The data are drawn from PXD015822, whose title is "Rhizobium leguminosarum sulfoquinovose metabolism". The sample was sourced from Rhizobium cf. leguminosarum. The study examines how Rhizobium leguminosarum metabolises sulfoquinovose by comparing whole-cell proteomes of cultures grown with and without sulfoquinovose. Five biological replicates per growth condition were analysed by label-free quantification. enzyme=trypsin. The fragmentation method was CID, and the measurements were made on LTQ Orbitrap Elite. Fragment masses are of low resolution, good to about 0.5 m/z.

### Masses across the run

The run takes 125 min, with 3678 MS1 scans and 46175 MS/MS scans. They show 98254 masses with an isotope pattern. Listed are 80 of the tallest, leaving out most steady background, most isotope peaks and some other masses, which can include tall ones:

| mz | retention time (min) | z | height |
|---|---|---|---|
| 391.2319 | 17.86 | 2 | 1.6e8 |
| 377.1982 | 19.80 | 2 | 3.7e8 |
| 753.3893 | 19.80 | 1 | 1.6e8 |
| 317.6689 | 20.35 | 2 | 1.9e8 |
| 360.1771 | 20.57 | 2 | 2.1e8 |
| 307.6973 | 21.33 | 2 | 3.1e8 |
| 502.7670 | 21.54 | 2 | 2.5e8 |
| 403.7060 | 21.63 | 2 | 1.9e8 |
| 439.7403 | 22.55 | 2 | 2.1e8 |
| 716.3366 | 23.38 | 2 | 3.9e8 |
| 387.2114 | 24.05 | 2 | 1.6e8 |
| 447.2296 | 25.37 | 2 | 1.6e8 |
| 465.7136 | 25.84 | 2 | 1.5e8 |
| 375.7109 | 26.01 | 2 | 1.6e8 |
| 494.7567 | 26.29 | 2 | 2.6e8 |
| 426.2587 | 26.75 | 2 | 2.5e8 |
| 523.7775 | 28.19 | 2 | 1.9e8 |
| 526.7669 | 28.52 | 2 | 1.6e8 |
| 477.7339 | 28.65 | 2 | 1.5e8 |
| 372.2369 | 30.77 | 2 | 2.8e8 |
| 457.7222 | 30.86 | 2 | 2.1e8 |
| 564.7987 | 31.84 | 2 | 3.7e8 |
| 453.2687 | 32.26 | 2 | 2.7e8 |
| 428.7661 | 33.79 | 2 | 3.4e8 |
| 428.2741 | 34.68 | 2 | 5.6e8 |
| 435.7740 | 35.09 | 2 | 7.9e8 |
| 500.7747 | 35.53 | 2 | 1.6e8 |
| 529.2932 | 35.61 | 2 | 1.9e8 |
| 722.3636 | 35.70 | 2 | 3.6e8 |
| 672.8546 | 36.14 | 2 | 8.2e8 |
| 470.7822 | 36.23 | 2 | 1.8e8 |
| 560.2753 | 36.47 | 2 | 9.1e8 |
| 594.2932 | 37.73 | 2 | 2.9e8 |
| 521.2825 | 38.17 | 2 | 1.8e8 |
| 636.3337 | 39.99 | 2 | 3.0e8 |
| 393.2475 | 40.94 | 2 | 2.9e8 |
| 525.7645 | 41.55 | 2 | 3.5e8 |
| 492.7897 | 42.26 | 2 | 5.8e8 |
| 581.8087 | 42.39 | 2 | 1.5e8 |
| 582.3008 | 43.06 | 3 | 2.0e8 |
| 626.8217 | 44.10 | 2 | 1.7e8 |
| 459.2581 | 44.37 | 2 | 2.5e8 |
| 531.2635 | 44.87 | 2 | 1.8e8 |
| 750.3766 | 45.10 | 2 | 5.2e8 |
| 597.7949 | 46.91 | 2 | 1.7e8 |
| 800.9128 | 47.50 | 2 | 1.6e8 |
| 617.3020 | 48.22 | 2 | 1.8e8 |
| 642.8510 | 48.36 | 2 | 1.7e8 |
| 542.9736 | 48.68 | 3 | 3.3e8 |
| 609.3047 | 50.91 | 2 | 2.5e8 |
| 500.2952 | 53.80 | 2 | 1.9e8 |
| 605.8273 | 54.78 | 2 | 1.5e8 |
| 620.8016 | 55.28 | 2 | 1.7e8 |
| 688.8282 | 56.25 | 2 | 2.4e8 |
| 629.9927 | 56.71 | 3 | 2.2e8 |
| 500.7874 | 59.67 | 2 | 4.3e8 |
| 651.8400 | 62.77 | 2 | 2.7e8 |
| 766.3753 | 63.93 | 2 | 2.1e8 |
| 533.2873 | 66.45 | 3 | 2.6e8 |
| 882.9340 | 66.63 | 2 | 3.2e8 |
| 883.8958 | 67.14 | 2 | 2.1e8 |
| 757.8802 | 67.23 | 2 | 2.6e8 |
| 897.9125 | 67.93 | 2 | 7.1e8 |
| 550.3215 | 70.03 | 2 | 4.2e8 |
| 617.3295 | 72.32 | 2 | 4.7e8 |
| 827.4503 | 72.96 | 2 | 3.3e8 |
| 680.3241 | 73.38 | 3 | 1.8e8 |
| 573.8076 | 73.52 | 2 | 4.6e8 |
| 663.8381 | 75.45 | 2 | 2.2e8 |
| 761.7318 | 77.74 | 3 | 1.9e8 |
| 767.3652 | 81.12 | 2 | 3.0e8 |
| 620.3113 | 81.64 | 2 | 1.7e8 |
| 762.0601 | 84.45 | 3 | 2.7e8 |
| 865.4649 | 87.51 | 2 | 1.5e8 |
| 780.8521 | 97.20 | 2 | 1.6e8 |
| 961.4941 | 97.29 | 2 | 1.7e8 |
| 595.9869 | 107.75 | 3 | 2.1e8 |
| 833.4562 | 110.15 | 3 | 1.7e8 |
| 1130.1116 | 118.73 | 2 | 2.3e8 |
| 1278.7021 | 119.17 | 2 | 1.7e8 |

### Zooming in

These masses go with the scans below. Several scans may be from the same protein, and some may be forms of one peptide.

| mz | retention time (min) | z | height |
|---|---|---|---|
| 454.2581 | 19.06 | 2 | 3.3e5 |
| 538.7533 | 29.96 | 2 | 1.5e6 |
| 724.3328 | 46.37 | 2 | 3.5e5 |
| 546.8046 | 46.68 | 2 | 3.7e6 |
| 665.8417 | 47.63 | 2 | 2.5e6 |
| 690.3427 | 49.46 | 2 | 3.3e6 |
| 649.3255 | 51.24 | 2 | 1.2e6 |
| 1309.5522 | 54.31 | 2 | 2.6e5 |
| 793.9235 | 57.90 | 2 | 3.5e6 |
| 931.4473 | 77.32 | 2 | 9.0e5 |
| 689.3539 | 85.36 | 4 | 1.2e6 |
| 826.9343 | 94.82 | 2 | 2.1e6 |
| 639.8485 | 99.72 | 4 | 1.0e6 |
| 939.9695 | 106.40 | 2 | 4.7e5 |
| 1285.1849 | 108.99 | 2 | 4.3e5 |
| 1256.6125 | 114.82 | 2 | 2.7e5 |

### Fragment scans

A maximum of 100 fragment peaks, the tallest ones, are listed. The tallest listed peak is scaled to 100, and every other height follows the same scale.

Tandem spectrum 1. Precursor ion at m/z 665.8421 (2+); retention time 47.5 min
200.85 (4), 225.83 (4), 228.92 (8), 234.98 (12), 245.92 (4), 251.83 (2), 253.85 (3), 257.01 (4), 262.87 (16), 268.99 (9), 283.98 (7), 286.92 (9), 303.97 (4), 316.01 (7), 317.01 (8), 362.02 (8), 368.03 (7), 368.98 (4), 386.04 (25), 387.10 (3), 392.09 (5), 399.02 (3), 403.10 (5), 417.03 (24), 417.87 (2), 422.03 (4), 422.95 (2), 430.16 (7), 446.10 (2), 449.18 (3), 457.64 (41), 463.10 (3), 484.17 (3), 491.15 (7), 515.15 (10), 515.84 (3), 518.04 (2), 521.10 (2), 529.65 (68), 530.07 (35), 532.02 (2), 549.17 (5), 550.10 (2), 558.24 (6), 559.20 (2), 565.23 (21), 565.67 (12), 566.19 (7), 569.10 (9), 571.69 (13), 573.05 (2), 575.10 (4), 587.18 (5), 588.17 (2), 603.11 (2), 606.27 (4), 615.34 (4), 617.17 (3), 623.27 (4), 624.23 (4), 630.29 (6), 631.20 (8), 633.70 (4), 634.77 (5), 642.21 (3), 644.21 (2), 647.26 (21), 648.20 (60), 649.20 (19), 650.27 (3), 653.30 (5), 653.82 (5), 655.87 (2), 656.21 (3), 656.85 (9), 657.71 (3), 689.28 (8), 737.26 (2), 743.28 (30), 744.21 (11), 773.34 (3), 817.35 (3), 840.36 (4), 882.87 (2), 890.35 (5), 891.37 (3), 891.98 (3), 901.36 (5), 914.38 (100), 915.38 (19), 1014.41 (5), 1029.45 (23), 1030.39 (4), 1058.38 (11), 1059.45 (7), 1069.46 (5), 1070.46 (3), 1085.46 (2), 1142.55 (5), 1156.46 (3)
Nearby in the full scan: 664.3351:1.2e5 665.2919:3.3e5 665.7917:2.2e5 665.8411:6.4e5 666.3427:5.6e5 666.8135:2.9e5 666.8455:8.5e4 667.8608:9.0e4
Peak assignments:
317.01 → y(3)+
399.02 → b(4)-H2O+
417.03 → b(4)+
417.87 → b(4)+ isotope
430.16 → y(4)+
457.64 → y(8)++
515.15 → y(9)++
558.24 → y(5)+
559.20 → y(5)+ isotope
571.69 → y(10)++
642.21 → b(6)+
656.85 → precursor-H2O++
689.28 → y(6)+
773.34 → b(7)+
817.35 → y(7)+
901.36 → b(8)+
914.38 → y(8)+
915.38 → y(8)+ isotope
1014.41 → b(9)+
1029.45 → y(9)+
1030.39 → y(9)+ isotope
1085.46 → b(10)+
1142.55 → y(10)+
1156.46 → b(11)+
Likeliest peptide: TSLDPQMQLAAR (low); else TSLDPQMQIAAR (low)
Mass alone cannot separate the I and L versions.
Source protein: Penicillin-binding protein 1A (GR204_23295, A0A6P0BAC3, Rhizobium leguminosarum)

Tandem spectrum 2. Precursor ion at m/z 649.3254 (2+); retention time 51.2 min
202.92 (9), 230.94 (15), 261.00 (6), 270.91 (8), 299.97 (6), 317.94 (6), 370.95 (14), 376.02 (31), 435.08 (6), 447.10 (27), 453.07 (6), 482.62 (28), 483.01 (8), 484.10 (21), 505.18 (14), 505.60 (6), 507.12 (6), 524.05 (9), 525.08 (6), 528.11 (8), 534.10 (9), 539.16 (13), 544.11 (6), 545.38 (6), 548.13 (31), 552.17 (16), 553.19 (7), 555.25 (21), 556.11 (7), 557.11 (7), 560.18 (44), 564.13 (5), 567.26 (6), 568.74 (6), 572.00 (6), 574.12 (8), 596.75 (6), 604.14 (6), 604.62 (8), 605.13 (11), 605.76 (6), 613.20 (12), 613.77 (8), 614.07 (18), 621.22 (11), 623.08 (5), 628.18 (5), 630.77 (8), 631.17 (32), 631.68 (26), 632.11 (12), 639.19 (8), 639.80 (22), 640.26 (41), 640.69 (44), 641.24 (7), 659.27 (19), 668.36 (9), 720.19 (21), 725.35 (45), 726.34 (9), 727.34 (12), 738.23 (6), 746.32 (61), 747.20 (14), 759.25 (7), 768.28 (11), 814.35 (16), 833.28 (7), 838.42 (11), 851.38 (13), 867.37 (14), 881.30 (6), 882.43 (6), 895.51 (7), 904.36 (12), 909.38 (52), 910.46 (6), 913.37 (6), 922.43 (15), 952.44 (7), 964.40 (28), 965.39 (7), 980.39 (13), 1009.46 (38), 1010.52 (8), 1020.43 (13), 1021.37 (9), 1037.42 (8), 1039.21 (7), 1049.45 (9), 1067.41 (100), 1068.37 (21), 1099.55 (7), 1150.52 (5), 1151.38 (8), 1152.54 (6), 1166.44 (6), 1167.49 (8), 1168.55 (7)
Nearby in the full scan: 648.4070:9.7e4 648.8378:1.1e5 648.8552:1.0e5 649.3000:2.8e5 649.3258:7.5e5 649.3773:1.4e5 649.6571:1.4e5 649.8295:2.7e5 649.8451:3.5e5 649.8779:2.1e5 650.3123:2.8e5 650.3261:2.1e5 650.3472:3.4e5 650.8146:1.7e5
Peak assignments:
202.92 → a(2)+
230.94 → b(2)+
261.00 → y(3)+
299.97 → b(3)-H2O+
317.94 → b(3)+
376.02 → y(4)+
447.10 → y(5)+
524.05 → a(5)+
534.10 → b(5)-H2O+
552.17 → b(5)+
553.19 → b(5)+ isotope
560.18 → y(6)+
621.22 → b(6)-H2O+
639.19 → b(6)+
640.69 → precursor-H2O++
659.27 → y(7)+
720.19 → b(7)-H2O+
738.23 → b(7)+
746.32 → y(8)+
747.20 → y(8)+ isotope
833.28 → b(8)-H2O+
851.38 → b(8)+
904.36 → b(9)-H2O+
909.38 → y(9)+
910.46 → y(9)+ isotope
922.43 → b(9)+
980.39 → y(10)+
1020.43 → b(10)-NH3+
1021.37 → b(10)-NH3+ isotope
1037.42 → b(10)+
1049.45 → y(11)-H2O+
1067.41 → y(11)+
1068.37 → y(11)+ isotope
1151.38 → b(12)+
1152.54 → b(12)+ isotope
1166.44 → y(12)+
Likeliest peptide: MVSAYSVIAN[+0.9840]GGK (very high)
Source protein: Penicillin-binding protein 1A (GR204_23295, A0A6P0BAC3, Rhizobium leguminosarum)

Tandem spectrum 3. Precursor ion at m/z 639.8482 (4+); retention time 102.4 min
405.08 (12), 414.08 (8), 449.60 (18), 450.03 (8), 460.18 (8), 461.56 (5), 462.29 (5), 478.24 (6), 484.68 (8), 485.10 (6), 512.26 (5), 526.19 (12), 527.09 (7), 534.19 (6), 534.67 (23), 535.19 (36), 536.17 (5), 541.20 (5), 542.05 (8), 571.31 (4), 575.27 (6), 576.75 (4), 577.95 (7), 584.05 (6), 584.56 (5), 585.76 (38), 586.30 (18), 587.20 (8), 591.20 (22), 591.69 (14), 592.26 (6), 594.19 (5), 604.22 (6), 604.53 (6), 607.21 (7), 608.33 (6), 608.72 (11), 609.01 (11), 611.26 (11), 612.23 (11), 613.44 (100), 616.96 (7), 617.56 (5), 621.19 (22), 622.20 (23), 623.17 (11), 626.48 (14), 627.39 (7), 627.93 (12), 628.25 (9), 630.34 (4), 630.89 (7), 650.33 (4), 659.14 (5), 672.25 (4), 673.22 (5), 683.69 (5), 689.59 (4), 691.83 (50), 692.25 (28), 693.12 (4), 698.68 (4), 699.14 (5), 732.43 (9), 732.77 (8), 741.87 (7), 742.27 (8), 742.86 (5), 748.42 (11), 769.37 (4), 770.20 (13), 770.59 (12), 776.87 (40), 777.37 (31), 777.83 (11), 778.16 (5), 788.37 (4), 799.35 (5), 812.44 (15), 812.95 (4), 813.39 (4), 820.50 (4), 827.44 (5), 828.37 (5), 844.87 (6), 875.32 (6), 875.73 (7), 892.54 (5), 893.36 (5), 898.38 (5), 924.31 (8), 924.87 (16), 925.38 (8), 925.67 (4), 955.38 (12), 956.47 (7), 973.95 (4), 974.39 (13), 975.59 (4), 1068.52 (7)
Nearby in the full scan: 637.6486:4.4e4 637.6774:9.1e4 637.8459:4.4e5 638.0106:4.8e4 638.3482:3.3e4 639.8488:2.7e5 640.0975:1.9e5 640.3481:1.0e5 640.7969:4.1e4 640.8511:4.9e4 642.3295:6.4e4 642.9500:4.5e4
Peak assignments: none made
Likeliest peptide: no confident match

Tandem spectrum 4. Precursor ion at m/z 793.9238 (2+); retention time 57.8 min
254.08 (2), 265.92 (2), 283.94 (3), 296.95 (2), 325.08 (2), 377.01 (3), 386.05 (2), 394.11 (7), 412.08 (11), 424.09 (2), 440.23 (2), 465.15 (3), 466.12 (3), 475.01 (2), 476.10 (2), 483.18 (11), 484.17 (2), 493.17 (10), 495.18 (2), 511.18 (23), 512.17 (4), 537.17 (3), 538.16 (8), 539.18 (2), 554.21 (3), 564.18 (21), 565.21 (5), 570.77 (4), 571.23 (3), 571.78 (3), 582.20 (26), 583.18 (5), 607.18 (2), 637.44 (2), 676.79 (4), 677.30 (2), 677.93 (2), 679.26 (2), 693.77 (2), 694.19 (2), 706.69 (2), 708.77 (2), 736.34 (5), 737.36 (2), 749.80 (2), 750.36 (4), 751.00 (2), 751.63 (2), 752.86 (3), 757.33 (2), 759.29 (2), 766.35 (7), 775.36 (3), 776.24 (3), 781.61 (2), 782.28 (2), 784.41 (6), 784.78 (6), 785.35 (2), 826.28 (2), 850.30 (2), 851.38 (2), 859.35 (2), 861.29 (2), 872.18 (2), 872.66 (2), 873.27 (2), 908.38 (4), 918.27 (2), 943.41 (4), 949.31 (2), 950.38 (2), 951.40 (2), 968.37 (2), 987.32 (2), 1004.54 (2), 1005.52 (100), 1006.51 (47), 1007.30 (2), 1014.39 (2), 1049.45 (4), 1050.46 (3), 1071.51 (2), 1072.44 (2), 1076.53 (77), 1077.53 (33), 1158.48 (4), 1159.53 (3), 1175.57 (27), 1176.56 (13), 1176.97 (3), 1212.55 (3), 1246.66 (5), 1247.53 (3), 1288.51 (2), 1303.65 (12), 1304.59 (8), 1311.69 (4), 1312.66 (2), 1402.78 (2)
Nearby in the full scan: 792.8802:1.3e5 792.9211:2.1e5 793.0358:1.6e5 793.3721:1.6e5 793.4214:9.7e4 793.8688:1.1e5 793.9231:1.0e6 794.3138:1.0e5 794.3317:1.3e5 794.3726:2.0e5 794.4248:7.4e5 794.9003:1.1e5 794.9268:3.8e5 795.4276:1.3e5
Peak assignments:
394.11 → b(5)-H2O+
412.08 → b(5)+
483.18 → a(6)+
493.17 → b(6)-H2O+
511.18 → b(6)+
512.17 → b(6)+ isotope
538.16 → y(4)+
539.18 → y(4)+ isotope
554.21 → a(7)+
564.18 → b(7)-H2O+
582.20 → b(7)+
583.18 → b(7)+ isotope
750.36 → y(15)++
908.38 → y(8)+
1005.52 → y(9)+
1006.51 → y(9)+ isotope
1049.45 → b(12)+
1050.46 → b(12)+ isotope
1076.53 → y(10)+
1077.53 → y(10)+ isotope
1158.48 → y(11)-NH3+
1159.53 → y(11)-NH3+ isotope
1175.57 → y(11)+
1176.56 → y(11)+ isotope
1212.55 → b(13)+
1246.66 → y(12)+
1247.53 → y(12)+ isotope
1303.65 → y(13)+
1304.59 → y(13)+ isotope
1311.69 → b(14)+
1312.66 → b(14)+ isotope
Likeliest peptide: SPVGAVAPGDVVYVEK (very high)
Source protein: Penicillin-binding protein 1A (GR204_23295, A0A6P0BAC3, Rhizobium leguminosarum)

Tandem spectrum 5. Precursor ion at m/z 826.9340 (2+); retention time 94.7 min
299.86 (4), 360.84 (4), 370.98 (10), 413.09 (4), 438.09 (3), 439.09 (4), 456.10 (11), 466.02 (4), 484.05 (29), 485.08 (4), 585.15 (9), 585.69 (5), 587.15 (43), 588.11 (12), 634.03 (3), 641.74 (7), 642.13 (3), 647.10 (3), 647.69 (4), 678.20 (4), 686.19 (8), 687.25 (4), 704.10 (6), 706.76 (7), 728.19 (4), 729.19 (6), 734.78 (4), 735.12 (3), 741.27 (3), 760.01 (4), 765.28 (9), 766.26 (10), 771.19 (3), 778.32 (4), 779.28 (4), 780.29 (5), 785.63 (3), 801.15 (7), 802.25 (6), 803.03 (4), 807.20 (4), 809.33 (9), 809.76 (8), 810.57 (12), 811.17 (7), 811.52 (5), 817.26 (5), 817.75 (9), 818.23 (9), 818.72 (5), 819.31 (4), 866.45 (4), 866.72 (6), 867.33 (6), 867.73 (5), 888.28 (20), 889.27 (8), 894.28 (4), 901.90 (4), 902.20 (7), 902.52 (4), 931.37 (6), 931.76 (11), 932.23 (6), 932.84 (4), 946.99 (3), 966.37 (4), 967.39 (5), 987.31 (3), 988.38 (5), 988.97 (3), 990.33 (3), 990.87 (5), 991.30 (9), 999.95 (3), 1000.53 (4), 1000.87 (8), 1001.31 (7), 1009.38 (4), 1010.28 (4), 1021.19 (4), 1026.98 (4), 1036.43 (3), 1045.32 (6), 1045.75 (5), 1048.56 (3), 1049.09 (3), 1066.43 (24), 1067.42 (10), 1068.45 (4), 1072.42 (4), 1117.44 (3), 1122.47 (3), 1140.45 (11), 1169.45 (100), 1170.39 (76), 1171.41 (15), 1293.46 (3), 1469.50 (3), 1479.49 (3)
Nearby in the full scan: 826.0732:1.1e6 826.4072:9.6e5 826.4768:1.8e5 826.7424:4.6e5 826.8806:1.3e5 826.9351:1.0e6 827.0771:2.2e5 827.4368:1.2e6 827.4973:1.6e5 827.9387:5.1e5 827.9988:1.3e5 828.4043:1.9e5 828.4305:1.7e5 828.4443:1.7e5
Peak assignments:
370.98 → b(4)+
456.10 → a(5)+
484.05 → b(5)+
485.08 → b(5)+ isotope
585.15 → y(10)++
587.15 → y(4)+
588.11 → y(4)+ isotope
686.19 → y(5)+
687.25 → y(5)+ isotope
765.28 → b(8)+
801.15 → y(6)+
817.75 → precursor-H2O++
888.28 → y(7)+
889.27 → y(7)+ isotope
967.39 → b(10)+
1001.31 → y(8)+
1066.43 → b(11)+
1067.42 → b(11)+ isotope
1072.42 → y(9)+
1169.45 → y(10)+
1170.39 → y(10)+ isotope
Likeliest peptide: ALADIPALSDVPEWR (very high)
Source protein: Penicillin-binding protein 1A (GR204_23295, A0A6P0BAC3, Rhizobium leguminosarum)

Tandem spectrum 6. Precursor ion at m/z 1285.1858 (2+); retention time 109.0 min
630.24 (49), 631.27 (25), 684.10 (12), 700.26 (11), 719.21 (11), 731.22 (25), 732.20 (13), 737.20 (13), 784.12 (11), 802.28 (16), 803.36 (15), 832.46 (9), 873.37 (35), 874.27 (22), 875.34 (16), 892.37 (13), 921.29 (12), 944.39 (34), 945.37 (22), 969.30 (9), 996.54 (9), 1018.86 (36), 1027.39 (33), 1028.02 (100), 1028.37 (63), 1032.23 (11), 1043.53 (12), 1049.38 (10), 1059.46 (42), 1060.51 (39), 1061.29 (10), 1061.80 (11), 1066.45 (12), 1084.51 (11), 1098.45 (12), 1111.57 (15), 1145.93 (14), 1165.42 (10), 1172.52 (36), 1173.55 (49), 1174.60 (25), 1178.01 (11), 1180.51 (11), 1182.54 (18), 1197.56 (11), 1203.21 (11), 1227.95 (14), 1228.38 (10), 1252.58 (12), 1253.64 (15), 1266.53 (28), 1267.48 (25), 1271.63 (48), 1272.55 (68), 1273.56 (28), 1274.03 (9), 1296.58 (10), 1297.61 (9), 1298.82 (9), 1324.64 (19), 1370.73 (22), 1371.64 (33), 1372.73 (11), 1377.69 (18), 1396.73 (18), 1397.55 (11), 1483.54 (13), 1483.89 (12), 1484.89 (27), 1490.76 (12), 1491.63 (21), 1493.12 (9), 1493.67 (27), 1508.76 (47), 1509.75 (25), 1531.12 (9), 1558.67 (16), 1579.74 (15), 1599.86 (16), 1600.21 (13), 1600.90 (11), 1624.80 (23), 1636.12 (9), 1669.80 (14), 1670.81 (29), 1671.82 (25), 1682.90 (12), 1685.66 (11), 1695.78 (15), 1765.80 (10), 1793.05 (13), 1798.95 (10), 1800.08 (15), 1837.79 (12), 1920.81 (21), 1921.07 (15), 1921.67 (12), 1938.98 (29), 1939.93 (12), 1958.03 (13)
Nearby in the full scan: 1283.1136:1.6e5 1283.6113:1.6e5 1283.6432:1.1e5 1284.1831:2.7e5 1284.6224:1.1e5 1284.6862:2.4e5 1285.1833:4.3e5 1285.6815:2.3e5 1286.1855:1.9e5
Peak assignments:
630.24 → y(6)+
631.27 → y(6)+ isotope
731.22 → y(7)+
732.20 → y(7)+ isotope
802.28 → y(8)+
873.37 → y(9)+
874.27 → y(9)+ isotope
944.39 → y(10)+
945.37 → y(10)+ isotope
969.30 → b(10)+
1028.02 → y(21)++
1059.46 → y(11)+
1066.45 → b(11)-H2O+
1084.51 → b(11)+
1172.52 → y(12)+
1197.56 → b(12)+
1253.64 → y(13)-H2O+
1271.63 → y(13)+
1296.58 → b(13)+
1297.61 → b(13)+ isotope
1370.73 → y(14)+
1377.69 → b(14)-H2O+
1483.89 → y(15)+
1490.76 → b(15)-H2O+
1508.76 → b(15)+
1509.75 → b(15)+ isotope
1669.80 → y(17)+
1765.80 → b(18)+
1798.95 → y(18)+
Likeliest peptide: IGTLEPGTEADLVVLDAAATPAMALK isolated at M+2 (very high)
Source protein: Guanine deaminase (guaD, A0A2K9Z6J1, Rhizobium leguminosarum)

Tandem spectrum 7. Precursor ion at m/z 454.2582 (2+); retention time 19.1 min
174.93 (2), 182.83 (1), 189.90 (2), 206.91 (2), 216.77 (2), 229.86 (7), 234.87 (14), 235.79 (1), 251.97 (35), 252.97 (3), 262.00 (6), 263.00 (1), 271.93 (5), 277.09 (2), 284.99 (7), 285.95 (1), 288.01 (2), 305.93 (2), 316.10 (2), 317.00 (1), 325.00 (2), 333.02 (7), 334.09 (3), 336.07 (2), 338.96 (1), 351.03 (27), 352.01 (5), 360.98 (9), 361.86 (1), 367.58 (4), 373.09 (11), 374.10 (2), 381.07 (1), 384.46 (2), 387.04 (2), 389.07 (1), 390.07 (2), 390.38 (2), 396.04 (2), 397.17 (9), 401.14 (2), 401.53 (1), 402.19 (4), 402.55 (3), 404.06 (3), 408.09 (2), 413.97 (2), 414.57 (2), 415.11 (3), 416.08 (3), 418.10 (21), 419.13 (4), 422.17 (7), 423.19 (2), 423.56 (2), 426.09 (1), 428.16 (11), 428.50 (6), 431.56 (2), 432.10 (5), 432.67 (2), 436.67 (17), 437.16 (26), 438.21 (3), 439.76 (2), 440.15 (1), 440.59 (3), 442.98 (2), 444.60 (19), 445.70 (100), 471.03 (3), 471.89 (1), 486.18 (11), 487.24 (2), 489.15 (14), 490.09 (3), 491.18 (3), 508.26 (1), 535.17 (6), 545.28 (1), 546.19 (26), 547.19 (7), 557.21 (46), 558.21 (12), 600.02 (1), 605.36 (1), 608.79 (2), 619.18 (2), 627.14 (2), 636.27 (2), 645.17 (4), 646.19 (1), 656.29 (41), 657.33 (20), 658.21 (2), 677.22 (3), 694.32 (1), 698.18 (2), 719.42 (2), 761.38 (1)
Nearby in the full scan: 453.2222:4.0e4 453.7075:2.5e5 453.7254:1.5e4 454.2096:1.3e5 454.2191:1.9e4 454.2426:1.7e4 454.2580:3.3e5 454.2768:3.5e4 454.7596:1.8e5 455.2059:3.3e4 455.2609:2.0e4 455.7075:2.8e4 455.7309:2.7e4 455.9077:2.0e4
Peak assignments:
174.93 → y(1)+
234.87 → b(2)-NH3+ or y(4)-H2O++
251.97 → b(2)+
333.02 → b(3)-H2O+
351.03 → b(3)+
352.01 → b(3)+ isotope
373.09 → y(3)+
374.10 → y(3)+ isotope
397.17 → y(7)++
404.06 → b(4)-H2O+
422.17 → b(4)+
423.19 → b(4)+ isotope
486.18 → y(4)+
487.24 → y(4)+ isotope
535.17 → b(5)+
557.21 → y(5)+
558.21 → y(5)+ isotope
656.29 → y(6)+
657.33 → y(6)+ isotope
Likeliest peptide: NHVAITPR (very high)
Source protein: Guanine deaminase (guaD, A0A2K9Z6J1, Rhizobium leguminosarum)

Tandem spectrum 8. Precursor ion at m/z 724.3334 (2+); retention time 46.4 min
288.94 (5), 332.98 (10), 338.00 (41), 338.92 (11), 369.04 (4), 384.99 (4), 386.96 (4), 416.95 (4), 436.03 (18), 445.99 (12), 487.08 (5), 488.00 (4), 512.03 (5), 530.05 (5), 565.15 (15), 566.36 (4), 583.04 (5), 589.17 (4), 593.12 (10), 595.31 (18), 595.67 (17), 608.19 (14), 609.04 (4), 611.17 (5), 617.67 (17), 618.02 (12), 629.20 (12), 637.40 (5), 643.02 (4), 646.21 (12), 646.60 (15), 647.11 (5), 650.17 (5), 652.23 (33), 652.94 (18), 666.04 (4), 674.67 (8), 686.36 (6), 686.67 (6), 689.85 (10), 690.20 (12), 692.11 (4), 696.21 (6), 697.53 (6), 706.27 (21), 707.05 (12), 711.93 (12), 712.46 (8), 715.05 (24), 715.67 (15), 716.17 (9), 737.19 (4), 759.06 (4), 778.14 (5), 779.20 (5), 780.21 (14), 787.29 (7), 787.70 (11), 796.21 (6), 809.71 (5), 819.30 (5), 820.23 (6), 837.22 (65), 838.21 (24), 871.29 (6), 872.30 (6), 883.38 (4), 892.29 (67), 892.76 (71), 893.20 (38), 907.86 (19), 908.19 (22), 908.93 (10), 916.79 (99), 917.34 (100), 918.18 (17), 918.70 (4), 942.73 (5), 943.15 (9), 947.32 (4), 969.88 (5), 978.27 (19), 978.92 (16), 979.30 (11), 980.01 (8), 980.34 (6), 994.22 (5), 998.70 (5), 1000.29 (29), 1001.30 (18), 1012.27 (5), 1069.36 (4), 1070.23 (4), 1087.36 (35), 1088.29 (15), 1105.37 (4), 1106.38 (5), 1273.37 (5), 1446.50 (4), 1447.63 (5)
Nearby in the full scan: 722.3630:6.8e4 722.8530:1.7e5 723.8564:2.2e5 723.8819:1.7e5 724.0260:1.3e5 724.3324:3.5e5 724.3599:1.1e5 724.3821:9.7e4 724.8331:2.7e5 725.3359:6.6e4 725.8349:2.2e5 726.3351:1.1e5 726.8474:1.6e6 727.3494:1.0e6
Peak assignments:
288.94 → y(2)+
332.98 → a(4)+
436.03 → y(3)+
565.15 → y(4)+
593.12 → b(6)-H2O+
611.17 → b(6)+
617.67 → y(10)++
646.21 → y(11)++
650.17 → b(7)-H2O+
652.23 → y(5)+
674.67 → y(12)++
715.05 → precursor-H2O++
778.14 → b(8)-H2O+
779.20 → b(8)-NH3+
780.21 → y(6)+
796.21 → b(8)+
819.30 → y(7)-H2O+
820.23 → y(7)-NH3+
837.22 → y(7)+
838.21 → y(7)+ isotope
883.38 → b(9)+
994.22 → b(10)-H2O+
1000.29 → y(8)+
1001.30 → y(8)+ isotope
1012.27 → b(10)+
1069.36 → y(9)-H2O+
1087.36 → y(9)+
1088.29 → y(9)+ isotope
1273.37 → b(12)+
Likeliest peptide: VGGFSYGQSEFNR (very high)
Source protein: Penicillin-binding protein 1A (GR204_23295, A0A6P0BAC3, Rhizobium leguminosarum)

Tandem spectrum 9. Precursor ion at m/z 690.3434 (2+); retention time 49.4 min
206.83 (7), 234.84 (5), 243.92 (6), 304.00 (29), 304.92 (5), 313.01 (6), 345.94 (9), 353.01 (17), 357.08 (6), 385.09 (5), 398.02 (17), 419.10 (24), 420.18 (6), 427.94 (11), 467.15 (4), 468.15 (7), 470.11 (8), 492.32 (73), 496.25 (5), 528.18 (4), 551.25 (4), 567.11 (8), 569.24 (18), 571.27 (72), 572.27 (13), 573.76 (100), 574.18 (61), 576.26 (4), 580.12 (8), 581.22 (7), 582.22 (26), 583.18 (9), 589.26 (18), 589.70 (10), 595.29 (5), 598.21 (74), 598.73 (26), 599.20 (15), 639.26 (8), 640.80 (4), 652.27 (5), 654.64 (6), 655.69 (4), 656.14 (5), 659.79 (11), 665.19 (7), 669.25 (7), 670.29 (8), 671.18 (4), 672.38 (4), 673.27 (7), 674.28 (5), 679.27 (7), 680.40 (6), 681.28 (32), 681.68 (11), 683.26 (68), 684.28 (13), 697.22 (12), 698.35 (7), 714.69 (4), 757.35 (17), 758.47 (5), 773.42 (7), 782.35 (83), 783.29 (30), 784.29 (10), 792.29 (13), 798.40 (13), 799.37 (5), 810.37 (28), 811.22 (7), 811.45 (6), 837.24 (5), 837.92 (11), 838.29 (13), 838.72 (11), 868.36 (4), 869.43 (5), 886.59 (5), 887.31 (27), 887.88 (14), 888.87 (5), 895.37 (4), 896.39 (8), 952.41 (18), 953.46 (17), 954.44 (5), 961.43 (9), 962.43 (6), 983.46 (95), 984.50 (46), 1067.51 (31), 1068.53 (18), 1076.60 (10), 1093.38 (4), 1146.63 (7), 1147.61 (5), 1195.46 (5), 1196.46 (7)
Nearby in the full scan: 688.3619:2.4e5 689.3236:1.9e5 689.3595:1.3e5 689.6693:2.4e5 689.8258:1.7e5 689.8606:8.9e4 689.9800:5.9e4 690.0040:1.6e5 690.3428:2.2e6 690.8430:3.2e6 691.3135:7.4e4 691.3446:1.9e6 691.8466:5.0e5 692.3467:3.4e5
Peak assignments:
304.00 → y(2)+
419.10 → y(3)+
420.18 → y(3)+ isotope
467.15 → b(5)-H2O+
468.15 → b(5)-NH3+
582.22 → y(4)+
583.18 → y(4)+ isotope
598.73 → y(10)++
665.19 → y(5)-H2O+
679.27 → b(7)-H2O+
681.28 → precursor-H2O++
683.26 → y(5)+
684.28 → y(5)+ isotope
697.22 → b(7)+
782.35 → y(6)+
783.29 → y(6)+ isotope
798.40 → b(8)+
799.37 → b(8)+ isotope
895.37 → y(7)+
952.41 → y(8)+
961.43 → b(9)+
962.43 → b(9)+ isotope
1067.51 → y(9)+
1068.53 → y(9)+ isotope
1076.60 → b(10)+
1195.46 → y(10)+
Likeliest peptide: ALQDGLVTYDER (very high)
Source protein: Penicillin-binding protein 1A (GR204_23295, A0A6P0BAC3, Rhizobium leguminosarum)

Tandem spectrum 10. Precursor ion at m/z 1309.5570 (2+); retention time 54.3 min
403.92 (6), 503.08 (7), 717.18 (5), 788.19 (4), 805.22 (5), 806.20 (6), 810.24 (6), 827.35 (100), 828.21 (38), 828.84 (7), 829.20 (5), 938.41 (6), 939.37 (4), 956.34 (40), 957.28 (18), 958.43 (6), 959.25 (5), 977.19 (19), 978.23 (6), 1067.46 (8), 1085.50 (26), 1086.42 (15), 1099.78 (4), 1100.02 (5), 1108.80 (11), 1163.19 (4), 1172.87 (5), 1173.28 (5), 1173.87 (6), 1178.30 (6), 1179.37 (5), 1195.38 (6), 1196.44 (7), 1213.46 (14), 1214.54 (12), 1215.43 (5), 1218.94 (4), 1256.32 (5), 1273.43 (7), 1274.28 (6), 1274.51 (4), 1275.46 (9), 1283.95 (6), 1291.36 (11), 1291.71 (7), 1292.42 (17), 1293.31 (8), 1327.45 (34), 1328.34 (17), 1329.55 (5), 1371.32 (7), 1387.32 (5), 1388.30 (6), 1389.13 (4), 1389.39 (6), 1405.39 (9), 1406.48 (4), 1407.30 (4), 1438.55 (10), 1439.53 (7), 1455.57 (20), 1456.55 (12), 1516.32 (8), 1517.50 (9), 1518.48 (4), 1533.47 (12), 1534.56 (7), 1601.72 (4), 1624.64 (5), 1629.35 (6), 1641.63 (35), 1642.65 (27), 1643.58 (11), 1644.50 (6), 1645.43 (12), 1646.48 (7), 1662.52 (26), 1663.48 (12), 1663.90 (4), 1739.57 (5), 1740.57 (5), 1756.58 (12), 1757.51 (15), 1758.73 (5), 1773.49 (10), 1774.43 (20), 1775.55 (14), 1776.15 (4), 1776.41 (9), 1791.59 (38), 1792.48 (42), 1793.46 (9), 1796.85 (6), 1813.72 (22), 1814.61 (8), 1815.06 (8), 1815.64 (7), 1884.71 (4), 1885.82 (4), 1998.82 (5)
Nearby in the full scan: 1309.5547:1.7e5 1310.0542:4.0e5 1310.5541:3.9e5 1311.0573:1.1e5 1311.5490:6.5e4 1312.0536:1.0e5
Peak assignments:
503.08 → y(4)+
717.18 → b(6)-NH3+
788.19 → b(7)-NH3+
805.22 → b(7)+
810.24 → y(7)-NH3+
827.35 → y(7)+
828.21 → y(7)+ isotope
938.41 → y(8)-H2O+
956.34 → y(8)+
957.28 → y(8)+ isotope
977.19 → b(9)+
978.23 → b(9)+ isotope
1067.46 → y(9)-H2O+
1085.50 → y(9)+
1086.42 → y(9)+ isotope
1163.19 → b(10)+
1172.87 → y(20)++
1195.38 → y(10)-H2O+
1196.44 → y(10)-NH3+
1213.46 → y(10)+
1214.54 → y(10)+ isotope
1273.43 → b(11)-H2O+
1291.36 → b(11)+
1327.45 → y(11)+
1328.34 → y(11)+ isotope
1387.32 → b(12)-H2O+
1388.30 → b(12)-NH3+
1389.13 → b(12)-NH3+ isotope
1405.39 → b(12)+
1406.48 → b(12)+ isotope
1438.55 → y(12)-NH3+
1439.53 → y(12)-NH3+ isotope
1455.57 → y(12)+
1456.55 → y(12)+ isotope
1533.47 → b(13)+
1534.56 → b(13)+ isotope
1624.64 → y(13)-NH3+
1641.63 → y(13)+
1642.65 → y(13)+ isotope
1645.43 → b(14)-NH3+
1646.48 → b(14)-NH3+ isotope
1662.52 → b(14)+
1663.48 → b(14)+ isotope
1739.57 → y(14)-NH3+
1740.57 → y(14)-NH3+ isotope
1756.58 → y(14)+
1757.51 → y(14)+ isotope
1773.49 → b(15)-H2O+
1791.59 → b(15)+
1792.48 → b(15)+ isotope
1813.72 → y(15)+
1814.61 → y(15)+ isotope
1884.71 → y(16)+
1885.82 → y(16)+ isotope
1998.82 → y(17)+
Likeliest peptide: LC[+57.0215]EGC[+57.0215]NAGDWQNQEEPNIVDNR (very high)
Source protein: Penicillin-binding protein 1A (GR204_23295, A0A6P0BAC3, Rhizobium leguminosarum)

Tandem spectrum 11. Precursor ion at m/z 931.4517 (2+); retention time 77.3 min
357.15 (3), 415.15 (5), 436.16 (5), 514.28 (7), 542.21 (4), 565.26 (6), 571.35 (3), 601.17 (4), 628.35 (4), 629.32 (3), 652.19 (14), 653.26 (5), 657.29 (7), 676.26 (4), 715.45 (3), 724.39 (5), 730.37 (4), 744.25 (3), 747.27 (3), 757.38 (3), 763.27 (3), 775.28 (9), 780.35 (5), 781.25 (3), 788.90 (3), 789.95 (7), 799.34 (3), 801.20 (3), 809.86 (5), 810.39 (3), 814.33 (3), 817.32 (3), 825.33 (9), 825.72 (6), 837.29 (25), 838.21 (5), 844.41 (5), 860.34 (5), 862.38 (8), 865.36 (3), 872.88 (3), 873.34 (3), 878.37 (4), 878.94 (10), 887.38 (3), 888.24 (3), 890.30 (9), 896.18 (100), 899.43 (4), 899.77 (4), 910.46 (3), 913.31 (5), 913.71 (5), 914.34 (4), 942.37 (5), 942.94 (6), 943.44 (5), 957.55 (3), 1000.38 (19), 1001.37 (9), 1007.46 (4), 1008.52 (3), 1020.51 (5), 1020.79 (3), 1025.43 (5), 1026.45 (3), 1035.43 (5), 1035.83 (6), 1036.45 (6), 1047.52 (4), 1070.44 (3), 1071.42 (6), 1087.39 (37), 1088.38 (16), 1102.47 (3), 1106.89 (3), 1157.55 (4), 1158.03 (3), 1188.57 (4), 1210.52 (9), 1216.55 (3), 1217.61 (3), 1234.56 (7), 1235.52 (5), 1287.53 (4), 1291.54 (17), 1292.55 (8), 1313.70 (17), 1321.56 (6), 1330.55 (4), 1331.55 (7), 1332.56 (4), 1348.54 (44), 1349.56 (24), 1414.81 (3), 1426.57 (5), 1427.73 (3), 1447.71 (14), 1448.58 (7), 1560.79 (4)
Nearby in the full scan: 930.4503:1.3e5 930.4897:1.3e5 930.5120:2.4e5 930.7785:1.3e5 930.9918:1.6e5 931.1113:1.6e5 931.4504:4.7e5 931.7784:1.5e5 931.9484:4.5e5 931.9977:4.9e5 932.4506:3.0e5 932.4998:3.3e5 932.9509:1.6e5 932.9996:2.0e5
Relative to scan 8, the neutral mass is about 414.24 Da heavier. Recurring here: that scan's y(3)+, y(4)+, y(5)+, y(6)+, y(7)+, y(8)+ and y(9)+. Moved by the same mass: that scan's b(6)+ to 1025.43 (b(10)+ here), b(8)+ to 1210.52 (b(12)+ here), b(10)+ to 1426.57 (b(14)+ here).
Peak assignments:
415.15 → b(4)+
436.16 → y(3)+
514.28 → b(5)+
565.26 → y(4)+
571.35 → b(6)+
628.35 → b(7)+
652.19 → y(5)+
653.26 → y(5)+ isotope
757.38 → b(8)-H2O+
763.27 → y(6)-NH3+
775.28 → b(8)+
780.35 → y(6)+
825.33 → y(15)++
837.29 → y(7)+
838.21 → y(7)+ isotope
844.41 → b(9)-H2O+
862.38 → b(9)+
1000.38 → y(8)+
1001.37 → y(8)+ isotope
1007.46 → b(10)-H2O+
1008.52 → b(10)-H2O+ isotope
1025.43 → b(10)+
1026.45 → b(10)+ isotope
1070.44 → y(9)-NH3+
1087.39 → y(9)+
1088.38 → y(9)+ isotope
1210.52 → b(12)+
1216.55 → y(10)-H2O+
1234.56 → y(10)+
1235.52 → y(10)+ isotope
1291.54 → y(11)+
1292.55 → y(11)+ isotope
1330.55 → y(12)-H2O+
1331.55 → y(12)-NH3+
1332.56 → y(12)-NH3+ isotope
1348.54 → y(12)+
1349.56 → y(12)+ isotope
1426.57 → b(14)+
1427.73 → b(14)+ isotope
1447.71 → y(13)+
1448.58 → y(13)+ isotope
Likeliest peptide: VLAMVGGFSYGQSEFNR (very high)
Source protein: Penicillin-binding protein 1A (GR204_23295, A0A6P0BAC3, Rhizobium leguminosarum)

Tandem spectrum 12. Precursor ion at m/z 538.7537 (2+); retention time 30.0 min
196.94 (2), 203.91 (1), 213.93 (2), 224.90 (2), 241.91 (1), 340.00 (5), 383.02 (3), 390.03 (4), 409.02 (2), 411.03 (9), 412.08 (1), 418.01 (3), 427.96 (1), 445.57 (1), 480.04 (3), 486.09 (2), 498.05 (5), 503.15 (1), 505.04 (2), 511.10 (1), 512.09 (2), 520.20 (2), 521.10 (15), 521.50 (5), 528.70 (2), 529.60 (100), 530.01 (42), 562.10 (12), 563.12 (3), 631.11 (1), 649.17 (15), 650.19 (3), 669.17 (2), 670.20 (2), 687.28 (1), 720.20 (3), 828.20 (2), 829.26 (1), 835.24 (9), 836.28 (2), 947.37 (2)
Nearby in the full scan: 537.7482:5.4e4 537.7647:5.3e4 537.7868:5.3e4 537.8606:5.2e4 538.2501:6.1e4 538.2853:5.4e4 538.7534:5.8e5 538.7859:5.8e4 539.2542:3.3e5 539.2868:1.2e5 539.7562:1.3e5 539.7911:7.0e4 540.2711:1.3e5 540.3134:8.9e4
Peak assignments:
340.00 → b(3)-NH3+
390.03 → y(3)+
411.03 → b(4)-NH3+
412.08 → b(4)-NH3+ isotope
418.01 → y(8)++
498.05 → b(5)-NH3+
529.60 → precursor-H2O++
562.10 → y(5)+
563.12 → y(5)+ isotope
649.17 → y(6)+
650.19 → y(6)+ isotope
720.20 → y(7)+
835.24 → y(8)+
836.28 → y(8)+ isotope
Likeliest peptide: QIDASGDWGK (very high)
Source protein: Penicillin-binding protein 1A (GR204_23295, A0A6P0BAC3, Rhizobium leguminosarum)

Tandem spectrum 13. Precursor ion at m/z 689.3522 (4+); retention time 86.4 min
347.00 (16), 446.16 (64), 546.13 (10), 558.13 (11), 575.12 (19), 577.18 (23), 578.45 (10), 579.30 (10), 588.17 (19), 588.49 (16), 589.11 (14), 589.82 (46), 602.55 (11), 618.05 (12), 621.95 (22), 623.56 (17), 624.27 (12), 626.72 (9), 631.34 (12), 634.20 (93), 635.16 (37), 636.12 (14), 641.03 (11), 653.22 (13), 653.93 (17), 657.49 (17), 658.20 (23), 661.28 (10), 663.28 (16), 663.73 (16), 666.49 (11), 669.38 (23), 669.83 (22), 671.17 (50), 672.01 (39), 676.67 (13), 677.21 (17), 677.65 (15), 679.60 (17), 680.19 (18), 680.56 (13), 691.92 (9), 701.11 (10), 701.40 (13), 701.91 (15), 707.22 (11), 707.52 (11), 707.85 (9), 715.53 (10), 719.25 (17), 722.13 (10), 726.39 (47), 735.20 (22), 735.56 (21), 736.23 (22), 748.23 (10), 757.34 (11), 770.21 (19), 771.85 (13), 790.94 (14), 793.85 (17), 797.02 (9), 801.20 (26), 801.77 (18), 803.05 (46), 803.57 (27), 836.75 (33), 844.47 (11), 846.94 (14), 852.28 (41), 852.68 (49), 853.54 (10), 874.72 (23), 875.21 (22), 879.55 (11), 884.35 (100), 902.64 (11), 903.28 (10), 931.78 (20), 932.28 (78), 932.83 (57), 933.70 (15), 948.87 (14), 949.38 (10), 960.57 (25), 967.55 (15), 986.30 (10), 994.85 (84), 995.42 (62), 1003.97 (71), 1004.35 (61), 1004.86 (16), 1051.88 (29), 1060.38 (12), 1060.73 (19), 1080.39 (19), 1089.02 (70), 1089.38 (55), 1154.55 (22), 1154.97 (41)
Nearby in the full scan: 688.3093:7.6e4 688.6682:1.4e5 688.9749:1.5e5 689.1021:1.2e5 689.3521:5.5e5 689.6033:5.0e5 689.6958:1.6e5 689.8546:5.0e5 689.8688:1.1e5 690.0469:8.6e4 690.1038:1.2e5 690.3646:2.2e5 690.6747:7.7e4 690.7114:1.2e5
Peak assignments: none made
Likeliest peptide: unassigned

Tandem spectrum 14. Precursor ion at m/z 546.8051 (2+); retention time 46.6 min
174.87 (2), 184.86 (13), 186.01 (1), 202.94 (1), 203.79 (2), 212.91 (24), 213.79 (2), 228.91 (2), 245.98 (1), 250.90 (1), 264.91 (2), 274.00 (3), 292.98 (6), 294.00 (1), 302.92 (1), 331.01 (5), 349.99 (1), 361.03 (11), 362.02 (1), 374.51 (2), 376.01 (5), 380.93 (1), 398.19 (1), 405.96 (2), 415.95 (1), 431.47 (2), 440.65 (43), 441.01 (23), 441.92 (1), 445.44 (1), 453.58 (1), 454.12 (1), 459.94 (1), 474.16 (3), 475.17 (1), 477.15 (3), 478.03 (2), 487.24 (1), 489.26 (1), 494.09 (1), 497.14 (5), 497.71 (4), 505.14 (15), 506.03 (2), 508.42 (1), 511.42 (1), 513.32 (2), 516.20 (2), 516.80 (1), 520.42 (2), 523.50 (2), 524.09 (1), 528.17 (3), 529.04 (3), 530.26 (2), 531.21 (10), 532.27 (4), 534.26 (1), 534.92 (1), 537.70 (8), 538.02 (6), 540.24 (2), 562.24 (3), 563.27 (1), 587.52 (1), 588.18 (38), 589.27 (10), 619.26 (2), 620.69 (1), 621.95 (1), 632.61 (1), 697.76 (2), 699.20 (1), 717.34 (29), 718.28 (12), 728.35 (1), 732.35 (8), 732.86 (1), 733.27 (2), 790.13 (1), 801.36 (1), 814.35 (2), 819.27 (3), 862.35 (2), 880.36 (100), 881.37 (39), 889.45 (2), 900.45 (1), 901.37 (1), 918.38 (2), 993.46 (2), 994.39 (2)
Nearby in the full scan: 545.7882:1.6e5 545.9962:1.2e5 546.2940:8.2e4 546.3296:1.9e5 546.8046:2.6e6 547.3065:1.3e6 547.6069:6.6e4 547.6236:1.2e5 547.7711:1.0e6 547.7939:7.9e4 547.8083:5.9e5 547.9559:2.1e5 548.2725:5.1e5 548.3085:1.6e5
Peak assignments:
212.91 → b(2)+
274.00 → y(2)+
361.03 → y(3)+
362.02 → y(3)+ isotope
376.01 → b(3)+
440.65 → y(8)++
474.16 → y(4)+
475.17 → y(4)+ isotope
477.15 → a(4)+
497.14 → y(9)++
505.14 → b(4)+
506.03 → b(4)+ isotope
531.21 → y(5)+
532.27 → y(5)+ isotope
537.70 → precursor-H2O++
562.24 → b(5)+
563.27 → b(5)+ isotope
588.18 → y(6)+
589.27 → y(6)+ isotope
619.26 → b(6)+
717.34 → y(7)+
718.28 → y(7)+ isotope
732.35 → b(7)+
819.27 → b(8)+
880.36 → y(8)+
881.37 → y(8)+ isotope
993.46 → y(9)+
Likeliest peptide: VLYEGGLSVR (very high)
Source protein: Penicillin-binding protein 1A (GR204_23295, A0A6P0BAC3, Rhizobium leguminosarum)

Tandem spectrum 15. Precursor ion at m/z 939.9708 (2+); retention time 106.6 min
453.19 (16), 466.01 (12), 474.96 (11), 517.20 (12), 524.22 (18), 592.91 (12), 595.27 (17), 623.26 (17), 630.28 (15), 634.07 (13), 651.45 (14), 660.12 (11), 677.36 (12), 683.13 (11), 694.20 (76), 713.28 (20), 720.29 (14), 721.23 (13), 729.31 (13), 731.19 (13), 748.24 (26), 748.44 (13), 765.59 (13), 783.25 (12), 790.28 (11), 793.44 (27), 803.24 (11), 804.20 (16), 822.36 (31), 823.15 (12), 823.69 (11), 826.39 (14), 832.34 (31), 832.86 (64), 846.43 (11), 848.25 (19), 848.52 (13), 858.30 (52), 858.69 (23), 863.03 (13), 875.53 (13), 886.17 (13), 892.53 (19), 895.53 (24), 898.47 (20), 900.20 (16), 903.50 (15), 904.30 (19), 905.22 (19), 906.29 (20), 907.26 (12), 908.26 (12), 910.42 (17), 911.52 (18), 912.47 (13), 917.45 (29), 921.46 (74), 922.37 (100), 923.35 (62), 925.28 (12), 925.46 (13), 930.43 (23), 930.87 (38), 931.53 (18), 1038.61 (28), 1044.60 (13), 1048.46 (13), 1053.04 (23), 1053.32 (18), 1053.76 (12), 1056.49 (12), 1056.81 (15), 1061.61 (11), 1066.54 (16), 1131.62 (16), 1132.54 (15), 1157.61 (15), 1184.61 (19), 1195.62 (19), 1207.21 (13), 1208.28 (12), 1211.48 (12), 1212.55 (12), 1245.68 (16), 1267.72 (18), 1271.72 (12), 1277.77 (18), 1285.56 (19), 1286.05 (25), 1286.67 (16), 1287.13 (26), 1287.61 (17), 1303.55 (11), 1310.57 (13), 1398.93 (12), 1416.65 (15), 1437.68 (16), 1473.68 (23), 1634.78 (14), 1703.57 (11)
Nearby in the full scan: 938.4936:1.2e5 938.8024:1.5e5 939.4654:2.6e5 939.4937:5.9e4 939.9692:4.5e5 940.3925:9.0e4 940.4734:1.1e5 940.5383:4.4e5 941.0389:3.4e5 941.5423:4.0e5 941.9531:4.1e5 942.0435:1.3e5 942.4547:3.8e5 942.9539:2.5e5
Peak assignments:
694.20 → y(6)+
822.36 → y(7)+
832.86 → y(14)++
925.46 → b(8)-H2O+
930.43 → precursor-H2O++
1038.61 → b(9)-H2O+
1048.46 → y(9)+
1056.49 → b(9)+
1184.61 → b(10)+
1195.62 → y(10)+
1267.72 → b(11)-H2O+
1416.65 → b(12)+
1437.68 → y(12)+
1473.68 → b(13)+
Likeliest peptide: TLPEELFLLQTMGDDR isolated at M+1 (very high)
Source protein: Guanine deaminase (guaD, A0A2K9Z6J1, Rhizobium leguminosarum)

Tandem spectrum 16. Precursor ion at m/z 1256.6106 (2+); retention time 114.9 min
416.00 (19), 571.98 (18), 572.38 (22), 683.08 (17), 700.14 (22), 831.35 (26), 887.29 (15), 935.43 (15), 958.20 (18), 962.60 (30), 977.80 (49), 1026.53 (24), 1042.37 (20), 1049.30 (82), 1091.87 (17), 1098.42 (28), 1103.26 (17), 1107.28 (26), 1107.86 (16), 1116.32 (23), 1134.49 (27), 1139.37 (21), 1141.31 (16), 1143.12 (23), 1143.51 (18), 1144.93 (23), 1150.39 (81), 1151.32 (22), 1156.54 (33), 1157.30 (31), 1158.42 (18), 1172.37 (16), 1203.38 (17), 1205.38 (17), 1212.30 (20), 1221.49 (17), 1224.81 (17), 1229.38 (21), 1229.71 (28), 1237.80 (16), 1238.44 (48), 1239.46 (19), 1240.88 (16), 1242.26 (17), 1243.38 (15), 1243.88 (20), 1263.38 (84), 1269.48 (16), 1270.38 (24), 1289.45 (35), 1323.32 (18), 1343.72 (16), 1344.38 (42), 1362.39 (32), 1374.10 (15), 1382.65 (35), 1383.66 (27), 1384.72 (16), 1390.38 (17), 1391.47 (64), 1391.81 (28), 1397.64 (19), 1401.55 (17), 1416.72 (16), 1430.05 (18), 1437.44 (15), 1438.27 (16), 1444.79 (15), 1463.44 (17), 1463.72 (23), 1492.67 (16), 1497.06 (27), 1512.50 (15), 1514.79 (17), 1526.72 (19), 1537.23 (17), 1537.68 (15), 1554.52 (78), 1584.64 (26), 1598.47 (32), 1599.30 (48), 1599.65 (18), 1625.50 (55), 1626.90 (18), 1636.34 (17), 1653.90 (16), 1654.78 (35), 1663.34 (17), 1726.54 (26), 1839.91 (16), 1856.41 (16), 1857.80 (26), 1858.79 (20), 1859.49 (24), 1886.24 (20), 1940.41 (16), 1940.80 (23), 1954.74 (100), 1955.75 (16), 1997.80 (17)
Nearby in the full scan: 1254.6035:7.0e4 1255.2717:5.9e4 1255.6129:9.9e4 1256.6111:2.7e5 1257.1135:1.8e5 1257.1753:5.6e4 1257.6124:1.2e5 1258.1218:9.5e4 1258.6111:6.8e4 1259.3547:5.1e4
Peak assignments:
416.00 → y(3)+
572.38 → y(5)+
683.08 → y(6)-NH3+
700.14 → y(6)+
831.35 → y(7)+
887.29 → b(8)+
958.20 → b(9)+
977.80 → y(17)++
1049.30 → y(9)+
1091.87 → y(19)++
1103.26 → b(10)-H2O+
1150.39 → y(10)+
1151.32 → y(10)+ isotope
1263.38 → y(11)+
1344.38 → b(12)-H2O+
1362.39 → b(12)+
1391.47 → y(12)+
1463.44 → b(13)+
1554.52 → y(13)+
1625.50 → y(14)+
1726.54 → y(15)+
1857.80 → y(16)+
1858.79 → y(16)+ isotope
1940.80 → b(17)+
1954.74 → y(17)+
1955.75 → y(17)+ isotope
1997.80 → b(18)+
Likeliest peptide: ETVLDPMTAYQITSMMQGVIQR (very high)
Source protein: Penicillin-binding protein 1A (GR204_23295, A0A6P0BAC3, Rhizobium leguminosarum)

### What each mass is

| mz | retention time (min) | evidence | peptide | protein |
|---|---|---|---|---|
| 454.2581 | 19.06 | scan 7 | NHVAITPR | guaD |
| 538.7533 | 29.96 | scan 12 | QIDASGDWGK | Penicillin-binding protein 1A (A0A6P0BAC3) |
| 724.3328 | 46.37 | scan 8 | VGGFSYGQSEFNR | Penicillin-binding protein 1A (A0A6P0BAC3) |
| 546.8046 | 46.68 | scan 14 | VLYEGGLSVR | Penicillin-binding protein 1A (A0A6P0BAC3) |
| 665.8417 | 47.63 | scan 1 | TSLDPQMQLAAR (I or L uncertain) | Penicillin-binding protein 1A (A0A6P0BAC3) |
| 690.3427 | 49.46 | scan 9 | ALQDGLVTYDER | Penicillin-binding protein 1A (A0A6P0BAC3) |
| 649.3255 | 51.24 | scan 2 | MVSAYSVIAN[+0.9840]GGK | Penicillin-binding protein 1A (A0A6P0BAC3) |
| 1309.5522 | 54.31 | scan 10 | LC[+57.0215]EGC[+57.0215]NAGDWQNQEEPNIVDNR | Penicillin-binding protein 1A (A0A6P0BAC3) |
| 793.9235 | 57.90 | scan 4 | SPVGAVAPGDVVYVEK | Penicillin-binding protein 1A (A0A6P0BAC3) |
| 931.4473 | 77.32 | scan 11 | VLAMVGGFSYGQSEFNR | Penicillin-binding protein 1A (A0A6P0BAC3) |
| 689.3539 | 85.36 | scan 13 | unknown | - |
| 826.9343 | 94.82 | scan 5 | ALADIPALSDVPEWR | Penicillin-binding protein 1A (A0A6P0BAC3) |
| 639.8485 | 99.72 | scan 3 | unknown | - |
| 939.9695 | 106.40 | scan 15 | TLPEELFLLQTMGDDR isolated at M+1 | guaD |
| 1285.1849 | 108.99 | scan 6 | IGTLEPGTEADLVVLDAAATPAMALK isolated at M+2 | guaD |
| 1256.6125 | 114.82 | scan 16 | ETVLDPMTAYQITSMMQGVIQR | Penicillin-binding protein 1A (A0A6P0BAC3) |

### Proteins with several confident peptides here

- Scans 1, 2, 4, 5, 8, 9, 10, 11, 12, 14 and 16: 11 peptides of Penicillin-binding protein 1A (GR204_23295, A0A6P0BAC3, Rhizobium leguminosarum). These scans cover residues 285-306, 308-319, 328-352, 408-423, 454-470, 585-597 and 622-665 of its 819 residues.
- Scans 6, 7 and 15: 3 peptides of Guanine deaminase (guaD, A0A2K9Z6J1, Rhizobium leguminosarum). These scans cover residues 196-203, 373-398 and 404-419 of its 447 residues.